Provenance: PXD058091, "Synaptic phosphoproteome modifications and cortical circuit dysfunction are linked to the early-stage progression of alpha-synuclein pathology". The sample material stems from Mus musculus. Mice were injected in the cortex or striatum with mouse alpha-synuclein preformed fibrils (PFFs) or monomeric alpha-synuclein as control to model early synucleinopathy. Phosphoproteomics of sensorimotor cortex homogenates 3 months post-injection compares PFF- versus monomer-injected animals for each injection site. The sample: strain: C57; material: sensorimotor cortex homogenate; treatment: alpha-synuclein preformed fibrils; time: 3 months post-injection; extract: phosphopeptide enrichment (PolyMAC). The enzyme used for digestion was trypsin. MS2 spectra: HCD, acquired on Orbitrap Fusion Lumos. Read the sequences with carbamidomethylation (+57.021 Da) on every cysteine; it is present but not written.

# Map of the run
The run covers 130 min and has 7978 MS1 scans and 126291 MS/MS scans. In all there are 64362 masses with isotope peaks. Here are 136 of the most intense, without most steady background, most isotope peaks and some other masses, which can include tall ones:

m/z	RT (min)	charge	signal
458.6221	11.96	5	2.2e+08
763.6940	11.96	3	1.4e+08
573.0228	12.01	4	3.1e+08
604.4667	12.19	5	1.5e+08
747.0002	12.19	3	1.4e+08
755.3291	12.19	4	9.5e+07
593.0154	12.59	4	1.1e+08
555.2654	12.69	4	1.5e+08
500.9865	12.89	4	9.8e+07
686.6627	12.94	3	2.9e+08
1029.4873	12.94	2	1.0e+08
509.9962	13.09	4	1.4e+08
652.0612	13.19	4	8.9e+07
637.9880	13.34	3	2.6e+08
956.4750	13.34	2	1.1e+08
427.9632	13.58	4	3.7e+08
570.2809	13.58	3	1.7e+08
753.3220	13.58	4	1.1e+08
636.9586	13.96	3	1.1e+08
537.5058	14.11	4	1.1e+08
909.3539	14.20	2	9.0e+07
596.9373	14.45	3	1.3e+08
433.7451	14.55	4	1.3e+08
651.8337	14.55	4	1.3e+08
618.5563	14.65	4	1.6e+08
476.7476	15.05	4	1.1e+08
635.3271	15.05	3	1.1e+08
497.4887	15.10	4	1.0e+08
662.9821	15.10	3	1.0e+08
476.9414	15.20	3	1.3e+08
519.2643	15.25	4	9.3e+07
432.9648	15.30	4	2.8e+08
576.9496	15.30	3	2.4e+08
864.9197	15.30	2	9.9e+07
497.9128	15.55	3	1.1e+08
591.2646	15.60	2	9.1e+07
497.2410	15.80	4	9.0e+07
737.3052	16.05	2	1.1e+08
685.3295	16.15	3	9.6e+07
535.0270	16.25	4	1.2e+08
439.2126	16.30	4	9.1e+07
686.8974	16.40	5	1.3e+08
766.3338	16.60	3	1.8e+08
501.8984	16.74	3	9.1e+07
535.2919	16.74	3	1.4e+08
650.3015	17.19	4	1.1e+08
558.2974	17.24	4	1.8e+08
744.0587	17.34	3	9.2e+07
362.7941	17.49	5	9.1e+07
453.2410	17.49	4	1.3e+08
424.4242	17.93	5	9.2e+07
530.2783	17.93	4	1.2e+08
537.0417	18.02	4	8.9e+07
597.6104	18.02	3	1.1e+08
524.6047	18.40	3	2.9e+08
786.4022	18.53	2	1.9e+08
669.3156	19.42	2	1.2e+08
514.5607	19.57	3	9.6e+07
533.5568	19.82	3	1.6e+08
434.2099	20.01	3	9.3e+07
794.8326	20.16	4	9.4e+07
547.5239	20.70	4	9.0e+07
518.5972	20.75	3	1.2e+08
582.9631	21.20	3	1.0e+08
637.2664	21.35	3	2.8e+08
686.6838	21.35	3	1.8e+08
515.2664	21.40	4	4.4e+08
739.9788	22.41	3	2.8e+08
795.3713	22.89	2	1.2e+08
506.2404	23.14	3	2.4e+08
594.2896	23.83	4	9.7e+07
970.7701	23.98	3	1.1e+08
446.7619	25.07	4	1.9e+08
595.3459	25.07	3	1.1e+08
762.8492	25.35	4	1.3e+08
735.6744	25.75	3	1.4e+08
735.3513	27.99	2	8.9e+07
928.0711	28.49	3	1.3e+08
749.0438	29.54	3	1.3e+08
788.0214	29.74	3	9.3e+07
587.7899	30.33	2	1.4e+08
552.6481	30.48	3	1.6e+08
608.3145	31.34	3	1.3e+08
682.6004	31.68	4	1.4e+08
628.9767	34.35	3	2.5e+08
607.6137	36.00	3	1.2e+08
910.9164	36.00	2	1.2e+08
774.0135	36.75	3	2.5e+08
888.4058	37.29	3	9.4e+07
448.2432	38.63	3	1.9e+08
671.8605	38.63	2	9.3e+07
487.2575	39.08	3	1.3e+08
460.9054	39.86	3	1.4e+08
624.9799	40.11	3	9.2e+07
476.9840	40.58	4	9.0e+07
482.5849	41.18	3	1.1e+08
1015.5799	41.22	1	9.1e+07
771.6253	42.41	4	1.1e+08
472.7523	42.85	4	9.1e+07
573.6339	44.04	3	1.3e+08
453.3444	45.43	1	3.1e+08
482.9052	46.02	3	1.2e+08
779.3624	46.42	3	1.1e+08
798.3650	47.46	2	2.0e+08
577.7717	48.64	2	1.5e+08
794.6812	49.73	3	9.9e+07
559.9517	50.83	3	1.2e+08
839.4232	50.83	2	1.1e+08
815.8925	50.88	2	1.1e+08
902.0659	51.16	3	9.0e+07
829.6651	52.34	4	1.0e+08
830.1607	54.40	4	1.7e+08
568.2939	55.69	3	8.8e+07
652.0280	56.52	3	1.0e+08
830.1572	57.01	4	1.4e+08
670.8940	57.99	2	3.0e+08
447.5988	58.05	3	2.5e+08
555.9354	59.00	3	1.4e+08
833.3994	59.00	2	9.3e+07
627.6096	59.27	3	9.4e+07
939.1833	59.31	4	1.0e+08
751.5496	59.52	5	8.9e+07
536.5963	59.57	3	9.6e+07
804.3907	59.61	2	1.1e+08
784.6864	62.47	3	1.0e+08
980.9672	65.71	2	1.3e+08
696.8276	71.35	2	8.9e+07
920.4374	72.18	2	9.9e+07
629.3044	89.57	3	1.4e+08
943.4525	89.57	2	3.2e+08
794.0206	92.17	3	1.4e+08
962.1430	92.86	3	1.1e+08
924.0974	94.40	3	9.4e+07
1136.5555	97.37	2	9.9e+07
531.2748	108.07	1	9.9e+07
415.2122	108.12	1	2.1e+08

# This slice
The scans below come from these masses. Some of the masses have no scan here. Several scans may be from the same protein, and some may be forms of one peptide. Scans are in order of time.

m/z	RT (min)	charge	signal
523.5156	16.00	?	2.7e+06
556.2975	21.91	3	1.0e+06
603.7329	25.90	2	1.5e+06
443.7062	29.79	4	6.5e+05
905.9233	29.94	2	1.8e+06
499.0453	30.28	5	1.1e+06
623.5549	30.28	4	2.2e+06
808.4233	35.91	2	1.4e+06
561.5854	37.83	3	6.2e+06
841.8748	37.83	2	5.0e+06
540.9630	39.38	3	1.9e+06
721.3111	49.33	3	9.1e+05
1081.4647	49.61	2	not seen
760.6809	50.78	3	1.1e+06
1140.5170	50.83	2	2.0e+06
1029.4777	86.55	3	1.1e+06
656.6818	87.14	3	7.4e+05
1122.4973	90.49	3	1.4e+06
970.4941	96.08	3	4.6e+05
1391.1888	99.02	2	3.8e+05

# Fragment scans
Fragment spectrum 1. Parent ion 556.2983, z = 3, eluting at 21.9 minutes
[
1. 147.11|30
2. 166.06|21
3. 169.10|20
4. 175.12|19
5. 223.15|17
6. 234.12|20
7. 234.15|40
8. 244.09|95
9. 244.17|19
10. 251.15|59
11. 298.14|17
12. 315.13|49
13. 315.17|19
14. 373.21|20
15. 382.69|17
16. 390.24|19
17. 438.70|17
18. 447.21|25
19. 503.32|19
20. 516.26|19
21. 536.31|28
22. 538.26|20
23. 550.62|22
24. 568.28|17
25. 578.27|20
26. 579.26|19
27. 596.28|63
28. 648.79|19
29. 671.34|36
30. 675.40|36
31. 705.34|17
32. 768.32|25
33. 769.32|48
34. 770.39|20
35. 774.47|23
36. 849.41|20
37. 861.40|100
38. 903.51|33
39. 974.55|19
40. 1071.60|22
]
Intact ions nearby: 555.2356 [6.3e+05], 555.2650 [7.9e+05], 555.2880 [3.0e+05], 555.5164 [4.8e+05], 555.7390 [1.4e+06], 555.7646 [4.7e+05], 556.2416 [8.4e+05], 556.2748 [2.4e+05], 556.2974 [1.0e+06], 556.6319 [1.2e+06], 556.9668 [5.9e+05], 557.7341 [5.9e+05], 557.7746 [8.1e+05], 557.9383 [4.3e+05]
Ion assignments: 147.11 (y1) | 234.15 (y2) | 390.24 (y4) | 503.32 (y5) | 675.40 (y7) | 774.47 (y8) | 903.51 (y9) | 974.55 (y10) | 1071.60 (y11) | 536.31 (y11++) | 596.28 (b5) | 382.69 (b7++) | 447.21 (b8++) | 373.21 (y4-NH3) | 578.27 (b5-H2O) | 579.26 (b5-NH3) | 438.70 (b8-NH3++) | 538.26 (b10-H2O++) | 568.28 (a5) | 550.62 (p-NH3+++) | 169.10 (internal PA) | 298.14 (internal PAE)
Candidate: KDNTHPAEVTALGVSK
Conf.: confident, 99%
Other candidates: -
From: WD repeat and FYVE domain-containing protein 3 (Wdfy3, Q6VNB8)

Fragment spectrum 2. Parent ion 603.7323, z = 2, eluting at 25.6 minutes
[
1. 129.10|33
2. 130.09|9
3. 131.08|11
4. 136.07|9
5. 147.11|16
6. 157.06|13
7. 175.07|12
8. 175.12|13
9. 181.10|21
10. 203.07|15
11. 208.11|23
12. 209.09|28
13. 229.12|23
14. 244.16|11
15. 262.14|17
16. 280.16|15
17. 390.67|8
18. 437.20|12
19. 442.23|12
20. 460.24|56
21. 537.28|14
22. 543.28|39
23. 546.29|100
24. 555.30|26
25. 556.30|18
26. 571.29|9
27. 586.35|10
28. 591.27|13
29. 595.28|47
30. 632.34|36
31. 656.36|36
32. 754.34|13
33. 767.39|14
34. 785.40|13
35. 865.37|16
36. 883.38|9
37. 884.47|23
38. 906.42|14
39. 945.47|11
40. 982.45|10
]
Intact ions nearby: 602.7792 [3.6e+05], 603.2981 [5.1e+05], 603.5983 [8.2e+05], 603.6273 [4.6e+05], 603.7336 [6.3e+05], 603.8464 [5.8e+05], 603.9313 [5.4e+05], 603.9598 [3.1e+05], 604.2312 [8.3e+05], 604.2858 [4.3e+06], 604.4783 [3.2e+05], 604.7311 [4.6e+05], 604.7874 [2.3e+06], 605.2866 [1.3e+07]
Ion assignments: 147.11 (y1) | 244.16 (y2) | 203.07 (b2) | 129.10 (y1-H2O) | 130.09 (y1-NH3) | 906.42 (y8-H3PO4) | 175.07 (a2) | 136.07 (imm Y)
Candidate: SDSDYDLS[Phospho]PK
Conf.: likely, 70%
Other candidates: SDS[Phospho]DYDLSPK (unlikely, 20%)
From: Phosphodiesterase (Pde4d, E9PVU7)

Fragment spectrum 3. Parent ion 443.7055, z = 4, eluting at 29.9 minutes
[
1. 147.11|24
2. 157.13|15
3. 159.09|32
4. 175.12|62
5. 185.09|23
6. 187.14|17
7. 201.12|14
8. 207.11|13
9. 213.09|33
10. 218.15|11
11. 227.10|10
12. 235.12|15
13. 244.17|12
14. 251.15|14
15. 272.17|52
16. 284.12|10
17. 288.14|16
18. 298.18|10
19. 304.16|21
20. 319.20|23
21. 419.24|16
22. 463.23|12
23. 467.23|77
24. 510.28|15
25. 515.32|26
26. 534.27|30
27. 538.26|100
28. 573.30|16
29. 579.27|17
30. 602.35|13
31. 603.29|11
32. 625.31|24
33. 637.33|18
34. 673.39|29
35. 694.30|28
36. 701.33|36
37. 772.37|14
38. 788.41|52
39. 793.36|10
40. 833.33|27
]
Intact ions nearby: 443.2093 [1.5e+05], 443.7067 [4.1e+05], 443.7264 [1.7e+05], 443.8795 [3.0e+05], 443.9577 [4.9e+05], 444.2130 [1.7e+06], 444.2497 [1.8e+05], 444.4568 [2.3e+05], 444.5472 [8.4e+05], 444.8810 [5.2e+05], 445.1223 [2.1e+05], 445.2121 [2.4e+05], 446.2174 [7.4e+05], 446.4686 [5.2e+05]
Ion assignments: 175.12 (y1) | 272.17 (y2) | 510.28 (y4) | 625.31 (y5) | 833.33 (b6) | 159.09 (imm W)
Candidate: MREWDDWKDTHPR
Conf.: probable, 90%
Other candidates: -
From: Immunoglobulin-binding protein 1 (Igbp1, Q61249)
Likely co-fragmented peptide: DPHLACVAYER, 3+, precursor 444.21. Ions: 213.09 (b2) | 304.16 (y2) | 463.23 (b4) | 467.23 (y3) | 534.27 (b5) | 538.26 (y4) | 637.33 (y5) | 694.30 (b6)

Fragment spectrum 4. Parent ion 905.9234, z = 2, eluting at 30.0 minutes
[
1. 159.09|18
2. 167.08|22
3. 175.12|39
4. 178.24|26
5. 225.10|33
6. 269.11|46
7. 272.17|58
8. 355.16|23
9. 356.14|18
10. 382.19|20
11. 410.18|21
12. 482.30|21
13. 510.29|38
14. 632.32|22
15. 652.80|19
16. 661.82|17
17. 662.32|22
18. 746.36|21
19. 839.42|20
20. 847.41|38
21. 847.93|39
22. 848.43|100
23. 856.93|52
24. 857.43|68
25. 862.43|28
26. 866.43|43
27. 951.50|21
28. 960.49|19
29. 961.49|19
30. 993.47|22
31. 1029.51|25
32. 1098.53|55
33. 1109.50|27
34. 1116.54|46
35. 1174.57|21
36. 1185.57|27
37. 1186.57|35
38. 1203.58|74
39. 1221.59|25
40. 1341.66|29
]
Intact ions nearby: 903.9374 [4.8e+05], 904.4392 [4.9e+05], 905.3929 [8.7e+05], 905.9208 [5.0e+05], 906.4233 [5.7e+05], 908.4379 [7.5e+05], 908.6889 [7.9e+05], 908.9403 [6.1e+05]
Ion assignments: 175.12 (y1) | 272.17 (y2) | 632.32 (y5) | 746.36 (y6) | 847.41 (y7) | 960.49 (y8) | 510.29 (b4) | 1029.51 (y9-H3PO4) | 1116.54 (y10-H3PO4) | 1203.58 (y11-H3PO4) | 856.93 (p-H3PO4++) | 356.14 (internal MHS) | 382.19 (internal LMH) | 857.43 (p-H3PO4++ 13C) | 961.49 (y8 13C)
Candidate: KLMHSSS[Phospho]LTNSCIPR
Conf.: likely, 80%
Other candidates: KLMHSS[Phospho]SLTNSCIPR (unlikely, 15%)
From: Phosphodiesterase (Pde4d, E9PVU7)

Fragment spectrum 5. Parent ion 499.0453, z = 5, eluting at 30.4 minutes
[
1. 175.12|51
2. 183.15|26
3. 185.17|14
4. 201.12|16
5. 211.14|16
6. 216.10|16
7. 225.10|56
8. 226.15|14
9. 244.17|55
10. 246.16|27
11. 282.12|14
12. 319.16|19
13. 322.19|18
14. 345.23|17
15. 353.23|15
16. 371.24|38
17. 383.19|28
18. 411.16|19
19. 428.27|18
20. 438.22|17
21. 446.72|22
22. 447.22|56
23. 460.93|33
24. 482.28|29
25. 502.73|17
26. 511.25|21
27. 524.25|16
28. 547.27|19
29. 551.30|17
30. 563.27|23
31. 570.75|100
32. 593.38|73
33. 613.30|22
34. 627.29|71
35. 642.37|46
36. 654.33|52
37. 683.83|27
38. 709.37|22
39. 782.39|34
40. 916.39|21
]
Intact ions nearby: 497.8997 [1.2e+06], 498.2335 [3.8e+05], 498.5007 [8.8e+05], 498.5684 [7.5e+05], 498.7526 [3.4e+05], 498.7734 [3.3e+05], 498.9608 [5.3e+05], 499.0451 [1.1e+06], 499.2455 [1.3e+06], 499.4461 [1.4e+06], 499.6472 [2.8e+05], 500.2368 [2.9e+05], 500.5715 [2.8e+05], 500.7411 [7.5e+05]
Ion assignments: 175.12 (y1) | 246.16 (y2) | 345.23 (y3) | 482.28 (y4) | 654.33 (y6) | 782.39 (y7) | 563.27 (y10++) | 225.10 (b2) | 282.12 (b3) | 411.16 (b4) | 524.25 (b5) | 570.75 (b10++) | 627.29 (b11++) | 683.83 (b12++) | 613.30 (b16+++) | 319.16 (y6-NH3++) | 383.19 (y7-NH3++) | 446.72 (y8-H2O++) | 447.22 (y8-NH3++) | 511.25 (y9-NH3++) | 201.12 (internal LS) | 216.10 (internal SQ)
Candidate: SHGELSEERDILSQQQGDHVAR
Conf.: confident, 99%
Other candidates: -
From: Calcium-binding and coiled-coil domain-containing protein 1 (Calcoco1, Q8CGU1)

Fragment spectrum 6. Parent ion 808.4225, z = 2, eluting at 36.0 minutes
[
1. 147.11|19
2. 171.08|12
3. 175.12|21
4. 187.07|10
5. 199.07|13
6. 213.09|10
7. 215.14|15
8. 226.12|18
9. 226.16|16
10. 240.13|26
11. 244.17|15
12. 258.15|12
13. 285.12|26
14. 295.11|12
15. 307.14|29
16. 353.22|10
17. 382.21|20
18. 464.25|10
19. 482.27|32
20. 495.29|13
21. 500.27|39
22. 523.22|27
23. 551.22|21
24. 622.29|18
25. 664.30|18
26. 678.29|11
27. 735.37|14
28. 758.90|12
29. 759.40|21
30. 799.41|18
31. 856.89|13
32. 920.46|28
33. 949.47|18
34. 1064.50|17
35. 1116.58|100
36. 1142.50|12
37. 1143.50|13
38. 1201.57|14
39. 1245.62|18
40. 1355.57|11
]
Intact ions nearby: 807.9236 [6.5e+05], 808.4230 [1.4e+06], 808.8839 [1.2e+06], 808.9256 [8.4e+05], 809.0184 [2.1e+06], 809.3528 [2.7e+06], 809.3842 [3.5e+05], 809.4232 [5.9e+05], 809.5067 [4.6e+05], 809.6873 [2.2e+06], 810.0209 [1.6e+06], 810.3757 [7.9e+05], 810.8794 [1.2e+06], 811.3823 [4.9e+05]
Ion assignments: 147.11 (y1) | 523.22 (y4) | 622.29 (y5) | 735.37 (y6) | 920.46 (y8) | 1116.58 (y10) | 1245.62 (y11) | 500.27 (b4) | 353.22 (b3-H2O) | 482.27 (b4-H2O) | 215.14 (a2) | 799.41 (p-H2O++) | 240.13 (internal KE-H2O) | 258.15 (internal KE) | 382.21 (internal PVGQ) | 495.29 (internal PVGQI)
Candidate: ELKEPVGQIVCTDK
Conf.: probable, 95%
Other candidates: -
From: WD repeat and FYVE domain-containing protein 3 (Wdfy3, Q6VNB8)

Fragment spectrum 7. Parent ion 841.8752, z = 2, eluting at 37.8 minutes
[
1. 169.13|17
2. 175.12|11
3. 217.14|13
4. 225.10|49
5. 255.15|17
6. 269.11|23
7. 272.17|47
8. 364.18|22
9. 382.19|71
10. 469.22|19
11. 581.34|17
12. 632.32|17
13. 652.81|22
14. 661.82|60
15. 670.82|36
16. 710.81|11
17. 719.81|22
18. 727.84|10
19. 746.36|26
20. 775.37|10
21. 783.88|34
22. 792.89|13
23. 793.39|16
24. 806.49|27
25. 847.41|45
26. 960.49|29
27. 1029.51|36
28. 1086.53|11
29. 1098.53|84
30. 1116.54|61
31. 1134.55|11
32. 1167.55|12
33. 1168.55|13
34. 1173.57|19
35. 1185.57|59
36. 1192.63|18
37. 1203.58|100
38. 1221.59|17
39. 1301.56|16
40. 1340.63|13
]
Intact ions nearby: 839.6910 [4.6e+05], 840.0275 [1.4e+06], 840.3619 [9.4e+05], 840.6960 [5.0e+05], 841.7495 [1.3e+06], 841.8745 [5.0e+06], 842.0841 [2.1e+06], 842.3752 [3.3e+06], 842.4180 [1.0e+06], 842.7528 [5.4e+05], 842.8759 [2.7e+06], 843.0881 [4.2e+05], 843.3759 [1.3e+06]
Ion assignments: 175.12 (y1) | 272.17 (y2) | 632.32 (y5) | 746.36 (y6) | 847.41 (y7) | 960.49 (y8) | 1301.56 (y11) | 719.81 (y12++) | 382.19 (b3) | 469.22 (b4) | 255.15 (y2-NH3) | 1029.51 (y9-H3PO4) | 1116.54 (y10-H3PO4) | 1203.58 (y11-H3PO4) | 1340.63 (y12-H3PO4) | 670.82 (y12-H3PO4++) | 710.81 (y12-H2O++) | 364.18 (b3-H2O) | 217.14 (a2) | 792.89 (p-H3PO4++) | 225.10 (internal HS) | 269.11 (internal MH) | 793.39 (p-H3PO4++ 13C)
Candidate: LMHSSS[Phospho]LTNSCIPR
Conf.: probable, 90%
Other candidates: LMHSS[Phospho]SLTNSCIPR (unlikely, 10%)
From: Phosphodiesterase (Pde4d, E9PVU7)

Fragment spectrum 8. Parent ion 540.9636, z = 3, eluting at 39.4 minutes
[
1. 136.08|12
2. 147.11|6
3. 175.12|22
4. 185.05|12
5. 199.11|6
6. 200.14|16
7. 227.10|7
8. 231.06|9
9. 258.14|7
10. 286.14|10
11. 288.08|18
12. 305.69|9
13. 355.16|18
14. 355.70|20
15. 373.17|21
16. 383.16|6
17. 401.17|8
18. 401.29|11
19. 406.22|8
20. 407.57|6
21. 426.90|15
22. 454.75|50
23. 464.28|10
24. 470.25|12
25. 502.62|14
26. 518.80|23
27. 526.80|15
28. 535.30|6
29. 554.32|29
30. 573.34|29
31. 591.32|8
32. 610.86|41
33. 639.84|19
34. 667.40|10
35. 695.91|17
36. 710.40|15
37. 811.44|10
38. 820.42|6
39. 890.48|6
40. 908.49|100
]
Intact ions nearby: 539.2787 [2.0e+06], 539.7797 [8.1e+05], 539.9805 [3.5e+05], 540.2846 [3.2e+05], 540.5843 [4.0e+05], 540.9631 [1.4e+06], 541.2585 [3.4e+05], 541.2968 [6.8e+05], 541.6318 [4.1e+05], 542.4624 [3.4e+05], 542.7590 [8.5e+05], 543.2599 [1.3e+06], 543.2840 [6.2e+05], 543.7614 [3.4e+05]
Ion assignments: 175.12 (y1) | 710.40 (y8) | 355.70 (y8++) | 526.80 (y10++) | 200.14 (b2)
Candidate: KASPGQRWGGLGPPGR
Conf.: unlikely, 20%
Other candidates: AEAELGTFPRAFRR (unlikely, 15%); none of these (likely, 65%)
From: Isoform 2 of MRG/MORF4L-binding protein (Mrgbp, Q9DAT2-2), if the peptide is right

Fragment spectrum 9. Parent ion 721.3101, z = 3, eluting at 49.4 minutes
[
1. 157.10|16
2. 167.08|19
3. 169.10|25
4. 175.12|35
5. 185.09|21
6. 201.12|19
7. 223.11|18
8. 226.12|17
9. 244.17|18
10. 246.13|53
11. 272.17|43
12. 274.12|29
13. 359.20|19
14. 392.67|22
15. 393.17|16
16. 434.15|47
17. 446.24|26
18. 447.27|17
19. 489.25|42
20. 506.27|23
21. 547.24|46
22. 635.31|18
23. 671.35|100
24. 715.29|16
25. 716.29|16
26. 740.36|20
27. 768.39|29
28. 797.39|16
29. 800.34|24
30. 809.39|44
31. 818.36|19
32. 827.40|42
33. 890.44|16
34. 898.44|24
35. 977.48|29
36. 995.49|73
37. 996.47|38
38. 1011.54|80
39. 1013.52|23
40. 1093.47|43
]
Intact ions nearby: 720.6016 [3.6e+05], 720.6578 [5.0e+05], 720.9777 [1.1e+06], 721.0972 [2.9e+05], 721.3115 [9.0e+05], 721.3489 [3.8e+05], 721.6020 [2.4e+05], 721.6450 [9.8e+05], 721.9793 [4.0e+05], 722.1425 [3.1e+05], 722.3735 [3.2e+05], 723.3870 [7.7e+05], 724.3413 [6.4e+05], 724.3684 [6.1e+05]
Ion assignments: 175.12 (y1) | 272.17 (y2) | 359.20 (y3) | 446.24 (y4) | 671.35 (y6) | 1093.47 (y10) | 547.24 (y10++) | 274.12 (b2) | 434.15 (b3) | 818.36 (b7) | 740.36 (y7-H3PO4) | 827.40 (y8-H3PO4) | 898.44 (y9-H3PO4) | 995.49 (y10-H3PO4) | 800.34 (b7-H2O) | 246.13 (a2) | 157.10 (internal PS-CO) | 167.08 (internal PS-H2O) | 169.10 (internal PA) | 185.09 (internal PS) | 201.12 (internal SL) | 226.12 (internal PQ)
Candidate: CICPSLSYSPASS[Phospho]PQSSPR isolated at M+1
Conf.: confident, 98%
Other candidates: -
From: Calcium/calmodulin-dependent protein kinase kinase 2 (Camkk2, Q8C078)

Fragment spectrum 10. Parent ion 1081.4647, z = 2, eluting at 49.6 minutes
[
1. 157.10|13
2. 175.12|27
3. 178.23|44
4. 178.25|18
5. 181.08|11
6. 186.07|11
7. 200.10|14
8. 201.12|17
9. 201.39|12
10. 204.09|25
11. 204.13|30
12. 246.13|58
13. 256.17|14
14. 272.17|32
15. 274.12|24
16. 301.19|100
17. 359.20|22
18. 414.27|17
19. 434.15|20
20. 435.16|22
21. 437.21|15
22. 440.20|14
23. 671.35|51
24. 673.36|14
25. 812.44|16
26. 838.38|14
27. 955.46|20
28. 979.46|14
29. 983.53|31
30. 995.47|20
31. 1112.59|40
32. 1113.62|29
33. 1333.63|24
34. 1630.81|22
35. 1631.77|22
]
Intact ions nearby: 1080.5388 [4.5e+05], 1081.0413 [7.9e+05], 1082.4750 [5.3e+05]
Ion assignments: 175.12 (y1) | 272.17 (y2) | 359.20 (y3) | 671.35 (y6) | 274.12 (b2) | 434.15 (b3) | 246.13 (a2)
Candidate: CICPSLSYSPASS[Phospho]PQSSPR isolated at M+1
Conf.: possible, 45%
Other candidates: CICPSLSYS[Phospho]PASSPQSSPR isolated at M+1 (unlikely, 20%); CICPSLSYSPAS[Phospho]SPQSSPR isolated at M+1 (unlikely, 5%); none of these (unlikely, 30%)
From: Calcium/calmodulin-dependent protein kinase kinase 2 (Camkk2, Q8C078), if the peptide is right

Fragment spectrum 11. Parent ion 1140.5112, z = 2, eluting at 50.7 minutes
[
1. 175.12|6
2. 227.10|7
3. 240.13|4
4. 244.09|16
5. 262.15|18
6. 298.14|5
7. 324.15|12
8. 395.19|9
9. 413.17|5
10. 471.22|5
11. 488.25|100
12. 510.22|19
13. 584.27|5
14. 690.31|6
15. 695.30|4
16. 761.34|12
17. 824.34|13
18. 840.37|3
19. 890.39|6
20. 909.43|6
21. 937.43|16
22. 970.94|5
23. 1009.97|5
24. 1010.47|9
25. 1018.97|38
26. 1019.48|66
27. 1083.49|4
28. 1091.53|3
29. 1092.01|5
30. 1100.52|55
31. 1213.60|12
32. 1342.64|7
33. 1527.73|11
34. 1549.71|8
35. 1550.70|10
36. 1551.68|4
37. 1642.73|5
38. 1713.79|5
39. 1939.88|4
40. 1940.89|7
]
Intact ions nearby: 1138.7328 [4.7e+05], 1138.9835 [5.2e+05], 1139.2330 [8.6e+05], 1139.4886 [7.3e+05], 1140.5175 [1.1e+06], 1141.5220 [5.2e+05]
Ion assignments: 175.12 (y1) | 262.15 (y2) | 488.25 (y4) | 690.31 (y6) | 761.34 (y7) | 890.39 (y8) | 1100.52 (y10) | 1213.60 (y11) | 1342.64 (y12) | 1527.73 (y14) | 1713.79 (y16) | 1939.88 (y18) | 1018.97 (y19++) | 244.09 (b2) | 471.22 (y4-NH3) | 1083.49 (y10-NH3) | 1009.97 (y19-H2O++) | 1010.47 (y19-NH3++) | 227.10 (internal PE) | 298.14 (internal PEA) | 324.15 (internal PPE) | 395.19 (internal PPEA) | 413.17 (internal PEAD) | 510.22 (internal PPEAD) | 1019.48 (y19++ 13C) | 1940.89 (y18 13C)
Candidate: DQPPEADGQELPLEASDPESR
Conf.: probable, 90%
Other candidates: -
From: Calcium/calmodulin-dependent protein kinase kinase 2 (Camkk2, Q8C078)

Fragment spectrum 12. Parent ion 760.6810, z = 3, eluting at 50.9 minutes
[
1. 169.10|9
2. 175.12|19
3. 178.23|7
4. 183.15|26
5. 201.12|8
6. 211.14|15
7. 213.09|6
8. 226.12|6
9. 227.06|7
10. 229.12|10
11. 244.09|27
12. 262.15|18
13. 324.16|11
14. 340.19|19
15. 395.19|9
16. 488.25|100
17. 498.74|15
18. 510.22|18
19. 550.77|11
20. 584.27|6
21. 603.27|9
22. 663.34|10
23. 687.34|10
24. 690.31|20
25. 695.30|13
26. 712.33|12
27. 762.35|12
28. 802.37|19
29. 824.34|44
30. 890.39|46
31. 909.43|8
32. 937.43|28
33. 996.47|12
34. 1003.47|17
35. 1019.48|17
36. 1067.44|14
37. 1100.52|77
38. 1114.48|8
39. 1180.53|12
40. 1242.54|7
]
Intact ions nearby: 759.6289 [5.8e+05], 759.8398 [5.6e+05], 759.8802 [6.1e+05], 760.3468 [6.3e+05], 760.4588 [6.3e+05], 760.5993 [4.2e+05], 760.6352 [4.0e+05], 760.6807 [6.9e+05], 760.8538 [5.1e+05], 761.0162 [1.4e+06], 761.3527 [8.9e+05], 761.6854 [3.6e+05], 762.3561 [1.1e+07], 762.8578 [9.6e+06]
Same neutral mass as scan 11, in a different charge state and at about the same time. Recurring here: scan 11's b2, y1, y2, y4, y6, y8 and y10.
Ion assignments: 175.12 (y1) | 262.15 (y2) | 488.25 (y4) | 603.27 (y5) | 690.31 (y6) | 890.39 (y8) | 1003.47 (y9) | 1100.52 (y10) | 550.77 (y10++) | 244.09 (b2) | 1067.44 (b10) | 1180.53 (b11) | 227.06 (b2-NH3) | 183.15 (internal LP-CO) | 211.14 (internal LP) | 213.09 (internal DP) | 226.12 (internal QP) | 324.16 (internal PPE) | 340.19 (internal ELP) | 395.19 (internal PPEA) | 510.22 (internal PPEAD)
Candidate: DQPPEADGQELPLEASDPESR
Conf.: confident, 99%
Other candidates: -
From: Calcium/calmodulin-dependent protein kinase kinase 2 (Camkk2, Q8C078)

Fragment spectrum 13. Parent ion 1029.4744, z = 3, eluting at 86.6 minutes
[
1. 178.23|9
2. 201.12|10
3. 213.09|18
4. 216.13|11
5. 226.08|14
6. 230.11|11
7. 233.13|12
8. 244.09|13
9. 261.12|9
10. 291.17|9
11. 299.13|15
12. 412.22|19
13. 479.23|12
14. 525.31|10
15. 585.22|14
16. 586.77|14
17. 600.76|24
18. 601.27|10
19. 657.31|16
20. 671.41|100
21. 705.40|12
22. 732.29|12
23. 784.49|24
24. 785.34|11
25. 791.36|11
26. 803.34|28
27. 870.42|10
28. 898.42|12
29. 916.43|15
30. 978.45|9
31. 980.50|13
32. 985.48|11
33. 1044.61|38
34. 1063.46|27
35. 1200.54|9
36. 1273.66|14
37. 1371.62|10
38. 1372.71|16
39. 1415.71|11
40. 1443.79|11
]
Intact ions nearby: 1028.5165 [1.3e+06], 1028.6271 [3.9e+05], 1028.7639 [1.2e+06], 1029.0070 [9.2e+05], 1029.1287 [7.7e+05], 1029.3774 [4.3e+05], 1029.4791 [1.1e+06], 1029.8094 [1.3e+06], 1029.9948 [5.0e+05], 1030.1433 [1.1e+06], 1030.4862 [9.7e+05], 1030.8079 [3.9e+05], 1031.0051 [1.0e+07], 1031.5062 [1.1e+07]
Ion assignments: 671.41 (y6) | 784.49 (y7) | 1044.61 (y9) | 1371.62 (y11) | 1273.66 (y11-H3PO4) | 1372.71 (y12-H3PO4) | 1443.79 (y13-H3PO4) | 213.09 (b2-H2O) | 585.22 (b5-H2O) | 299.13 (internal PSN) | 412.22 (internal LPSN)
Candidate: ETENEEQTQLTQNAVS[Phospho]CPYLPSNLLK
Conf.: possible, 60%
Other candidates: none of these (possible, 40%)
From: Potassium voltage-gated channel subfamily A member 4 (Kcna4, Q61423), if the peptide is right

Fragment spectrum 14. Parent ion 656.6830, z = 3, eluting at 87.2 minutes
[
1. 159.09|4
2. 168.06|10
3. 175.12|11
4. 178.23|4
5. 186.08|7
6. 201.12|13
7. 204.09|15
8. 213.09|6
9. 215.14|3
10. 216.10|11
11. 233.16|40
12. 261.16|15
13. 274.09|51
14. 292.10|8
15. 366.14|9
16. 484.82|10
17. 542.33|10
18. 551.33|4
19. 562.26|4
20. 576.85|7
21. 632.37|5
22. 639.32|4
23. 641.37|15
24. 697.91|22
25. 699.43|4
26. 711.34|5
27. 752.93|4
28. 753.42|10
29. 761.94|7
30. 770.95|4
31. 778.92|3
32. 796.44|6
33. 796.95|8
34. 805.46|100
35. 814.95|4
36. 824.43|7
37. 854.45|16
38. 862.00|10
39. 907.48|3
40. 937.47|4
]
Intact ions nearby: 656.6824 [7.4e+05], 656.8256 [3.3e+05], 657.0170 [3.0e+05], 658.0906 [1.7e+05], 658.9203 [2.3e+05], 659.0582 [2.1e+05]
Ion assignments: 175.12 (y1) | 484.82 (y8++) | 542.33 (y9++) | 854.45 (y14++) | 261.16 (b2) | 576.85 (y10-H3PO4++) | 641.37 (y11-H3PO4++) | 697.91 (y12-H3PO4++) | 761.94 (y13-H3PO4++) | 805.46 (y14-H3PO4++) | 862.00 (y15-H3PO4++) | 233.16 (a2) | 201.12 (internal LS) | 216.10 (internal SQ)
Candidate: FLSQIES[Phospho]DRLALLQVR
Conf.: confident, 99%
Other candidates: -
From: Hexokinase-1 (Hk1, P17710) (or a close relative)

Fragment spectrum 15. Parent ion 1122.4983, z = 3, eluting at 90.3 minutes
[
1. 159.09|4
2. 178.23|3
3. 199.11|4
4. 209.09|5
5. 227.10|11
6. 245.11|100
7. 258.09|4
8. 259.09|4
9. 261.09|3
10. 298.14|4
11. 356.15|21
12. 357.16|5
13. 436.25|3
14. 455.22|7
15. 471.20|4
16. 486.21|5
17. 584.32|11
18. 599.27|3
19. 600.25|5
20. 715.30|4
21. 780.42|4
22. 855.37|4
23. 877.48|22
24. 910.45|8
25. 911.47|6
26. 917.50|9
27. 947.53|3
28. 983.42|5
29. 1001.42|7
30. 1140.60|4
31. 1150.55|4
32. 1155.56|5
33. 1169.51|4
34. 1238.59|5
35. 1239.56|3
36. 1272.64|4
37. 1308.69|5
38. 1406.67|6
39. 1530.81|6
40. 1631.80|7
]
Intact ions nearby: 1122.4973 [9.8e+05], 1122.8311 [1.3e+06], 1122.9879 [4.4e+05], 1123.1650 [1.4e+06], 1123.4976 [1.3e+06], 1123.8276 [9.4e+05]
Ion assignments: 245.11 (y2) | 471.20 (b5) | 600.25 (b6) | 1001.42 (b10) | 1169.51 (b12) | 227.10 (y2-H2O) | 356.15 (y3-H2O) | 715.30 (y6-H2O) | 855.37 (b8-H2O) | 983.42 (b10-H2O) | 258.09 (internal PC) | 259.09 (internal EE) | 261.09 (internal ME) | 436.25 (internal PPLQ) | 455.22 (internal PEEV) | 486.21 (internal PCVE) | 159.09 (imm W)
Candidate: GGPCVESWGAPAPGS[Phospho]PPRMPPLQPEEVMEPE
Conf.: possible, 60%
Other candidates: none of these (possible, 40%)
From: Calcium/calmodulin-dependent protein kinase kinase 2 (Camkk2, Q8C078), if the peptide is right

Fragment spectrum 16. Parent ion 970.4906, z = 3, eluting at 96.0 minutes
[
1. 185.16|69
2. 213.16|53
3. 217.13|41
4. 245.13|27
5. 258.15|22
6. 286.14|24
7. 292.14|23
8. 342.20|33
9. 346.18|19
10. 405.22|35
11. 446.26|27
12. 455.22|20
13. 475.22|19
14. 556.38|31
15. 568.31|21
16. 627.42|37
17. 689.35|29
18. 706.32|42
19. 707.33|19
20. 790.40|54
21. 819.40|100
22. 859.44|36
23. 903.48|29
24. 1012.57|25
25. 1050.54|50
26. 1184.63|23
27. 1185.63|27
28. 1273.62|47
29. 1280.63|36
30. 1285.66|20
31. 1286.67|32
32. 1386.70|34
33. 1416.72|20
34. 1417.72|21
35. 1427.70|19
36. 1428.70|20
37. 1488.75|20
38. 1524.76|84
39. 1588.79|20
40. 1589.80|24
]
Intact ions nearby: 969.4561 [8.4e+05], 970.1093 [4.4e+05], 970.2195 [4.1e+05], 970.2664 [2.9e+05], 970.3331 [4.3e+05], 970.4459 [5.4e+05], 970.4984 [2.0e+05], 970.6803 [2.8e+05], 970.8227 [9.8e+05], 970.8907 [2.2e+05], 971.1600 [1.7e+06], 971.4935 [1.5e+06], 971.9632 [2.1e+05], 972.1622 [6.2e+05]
Ion assignments: 556.38 (y5) | 627.42 (y6) | 1012.57 (y10) | 1184.63 (y12) | 1285.66 (y13) | 1416.72 (y14) | 1588.79 (y16) | 213.16 (b2) | 342.20 (b3) | 185.16 (a2) | 1185.63 (y12 13C) | 1286.67 (y13 13C) | 1417.72 (y14 13C) | 1589.80 (y16 13C)
Candidate: IVEFLQSFDEITAMTGDGVNDAPALKK
Conf.: probable, 90%
Other candidates: -
From: Sarcoplasmic/endoplasmic reticulum calcium ATPase 2 (Atp2a2, O55143)
Likely co-fragmented peptide: DGIEPGHIPGSVNIPFTEFLTNEGLEK, 3+, precursor 970.82. Ions: 286.14 (b3) | 446.26 (y4) | 689.35 (y6) | 706.32 (b7) | 790.40 (y7) | 819.40 (b8) | 903.48 (y8) | 1050.54 (y9) | 1273.62 (b13) | 1280.63 (y11) | 1386.70 (b14) | 1427.70 (y12) | 1524.76 (y13)

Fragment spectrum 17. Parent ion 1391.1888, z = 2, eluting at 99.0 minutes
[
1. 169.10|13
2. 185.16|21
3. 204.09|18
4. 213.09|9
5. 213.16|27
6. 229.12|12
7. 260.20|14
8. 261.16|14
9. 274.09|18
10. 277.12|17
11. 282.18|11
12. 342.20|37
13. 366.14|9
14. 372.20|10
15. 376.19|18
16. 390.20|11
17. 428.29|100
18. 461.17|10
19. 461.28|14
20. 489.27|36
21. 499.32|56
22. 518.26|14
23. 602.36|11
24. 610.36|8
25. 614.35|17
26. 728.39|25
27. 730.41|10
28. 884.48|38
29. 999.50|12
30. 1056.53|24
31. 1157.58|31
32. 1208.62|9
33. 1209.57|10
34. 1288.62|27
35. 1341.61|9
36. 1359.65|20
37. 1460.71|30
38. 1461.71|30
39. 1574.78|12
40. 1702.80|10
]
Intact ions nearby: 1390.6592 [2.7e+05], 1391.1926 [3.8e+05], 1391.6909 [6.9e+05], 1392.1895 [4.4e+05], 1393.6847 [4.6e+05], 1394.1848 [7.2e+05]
Against scan 16, this peptide measures about 128.09 Da lighter. The peaks in common include that scan's b2 and b3. Moved by the same mass: that scan's y5 to 428.29 (y4 here), y6 to 499.32 (y5 here), y10 to 884.48 (y9 here), y12 to 1056.53 (y11 here), y13 to 1157.58 (y12 here).
Ion assignments: 260.20 (y2) | 428.29 (y4) | 499.32 (y5) | 614.35 (y6) | 728.39 (y7) | 884.48 (y9) | 999.50 (y10) | 1056.53 (y11) | 1157.58 (y12) | 1288.62 (y13) | 1359.65 (y14) | 1460.71 (y15) | 213.16 (b2) | 342.20 (b3) | 489.27 (b4) | 602.36 (b5) | 730.41 (b6) | 185.16 (a2) | 169.10 (internal AP) | 229.12 (internal VE) | 261.16 (internal FL) | 277.12 (internal EF) | 282.18 (internal PAL) | 376.19 (internal VEF) | 390.20 (internal EFL) | 518.26 (internal EFLQ) | 1461.71 (y15 13C)
Candidate: IVEFLQSFDEITAMTGDGVNDAPALK
Conf.: confident, 99%
Other candidates: -
From: Sarcoplasmic/endoplasmic reticulum calcium ATPase 2 (Atp2a2, O55143)

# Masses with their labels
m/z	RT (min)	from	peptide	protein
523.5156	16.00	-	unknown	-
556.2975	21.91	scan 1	KDNTHPAEVTALGVSK	Wdfy3
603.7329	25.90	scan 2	SDSDYDLS[Phospho]PK (site uncertain)	Pde4d
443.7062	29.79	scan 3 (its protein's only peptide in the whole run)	MREWDDWKDTHPR	Igbp1 (rests on one peptide)
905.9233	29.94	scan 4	KLMHSSS[Phospho]LTNSCIPR (site uncertain)	Pde4d
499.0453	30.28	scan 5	SHGELSEERDILSQQQGDHVAR	Calcoco1
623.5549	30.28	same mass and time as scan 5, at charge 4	SHGELSEERDILSQQQGDHVAR	Calcoco1
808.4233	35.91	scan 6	ELKEPVGQIVCTDK	Wdfy3
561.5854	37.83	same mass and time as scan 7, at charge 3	LMHSSS[Phospho]LTNSCIPR (site uncertain)	Pde4d
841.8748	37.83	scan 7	LMHSSS[Phospho]LTNSCIPR (site uncertain)	Pde4d
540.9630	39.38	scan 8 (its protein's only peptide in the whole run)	KASPGQRWGGLGPPGR (only a guess)	Mrgbp, if the peptide is right (rests on one peptide)
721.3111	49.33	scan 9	CICPSLSYSPASS[Phospho]PQSSPR isolated at M+1	Camkk2
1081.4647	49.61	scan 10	CICPSLSYSPASS[Phospho]PQSSPR isolated at M+1 (only a guess)	Camkk2, if the peptide is right
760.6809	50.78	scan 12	DQPPEADGQELPLEASDPESR	Camkk2
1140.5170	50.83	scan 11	DQPPEADGQELPLEASDPESR	Camkk2
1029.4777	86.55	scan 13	ETENEEQTQLTQNAVS[Phospho]CPYLPSNLLK (uncertain)	Kcna4, if the peptide is right
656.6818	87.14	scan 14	FLSQIES[Phospho]DRLALLQVR	Hk1 (or a close relative)
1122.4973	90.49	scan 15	GGPCVESWGAPAPGS[Phospho]PPRMPPLQPEEVMEPE (uncertain)	Camkk2, if the peptide is right
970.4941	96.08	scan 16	IVEFLQSFDEITAMTGDGVNDAPALKK	Atp2a2
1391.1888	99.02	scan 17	IVEFLQSFDEITAMTGDGVNDAPALK	Atp2a2

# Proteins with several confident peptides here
- Scans 1 and 6: 2 peptides of WD repeat and FYVE domain-containing protein 3 (Wdfy3, Q6VNB8). These scans cover residues 2999-3012 and 3387-3402 of its 3508 residues.
- Scans 2, 4 and 7: 3 peptides of Phosphodiesterase (Pde4d, E9PVU7). These scans cover residues 190-199 and 364-378 of its 803 residues.
- Scans 9, 11 and 12: 2 peptides of Calcium/calmodulin-dependent protein kinase kinase 2 (Camkk2, Q8C078). These scans cover residues 70-90 and 121-139 of its 588 residues. Scans 10 and 15 may belong here too.
- Scans 16 and 17: 2 peptides of Sarcoplasmic/endoplasmic reticulum calcium ATPase 2 (Atp2a2, O55143). These scans cover residues 686-712 of its 1044 residues.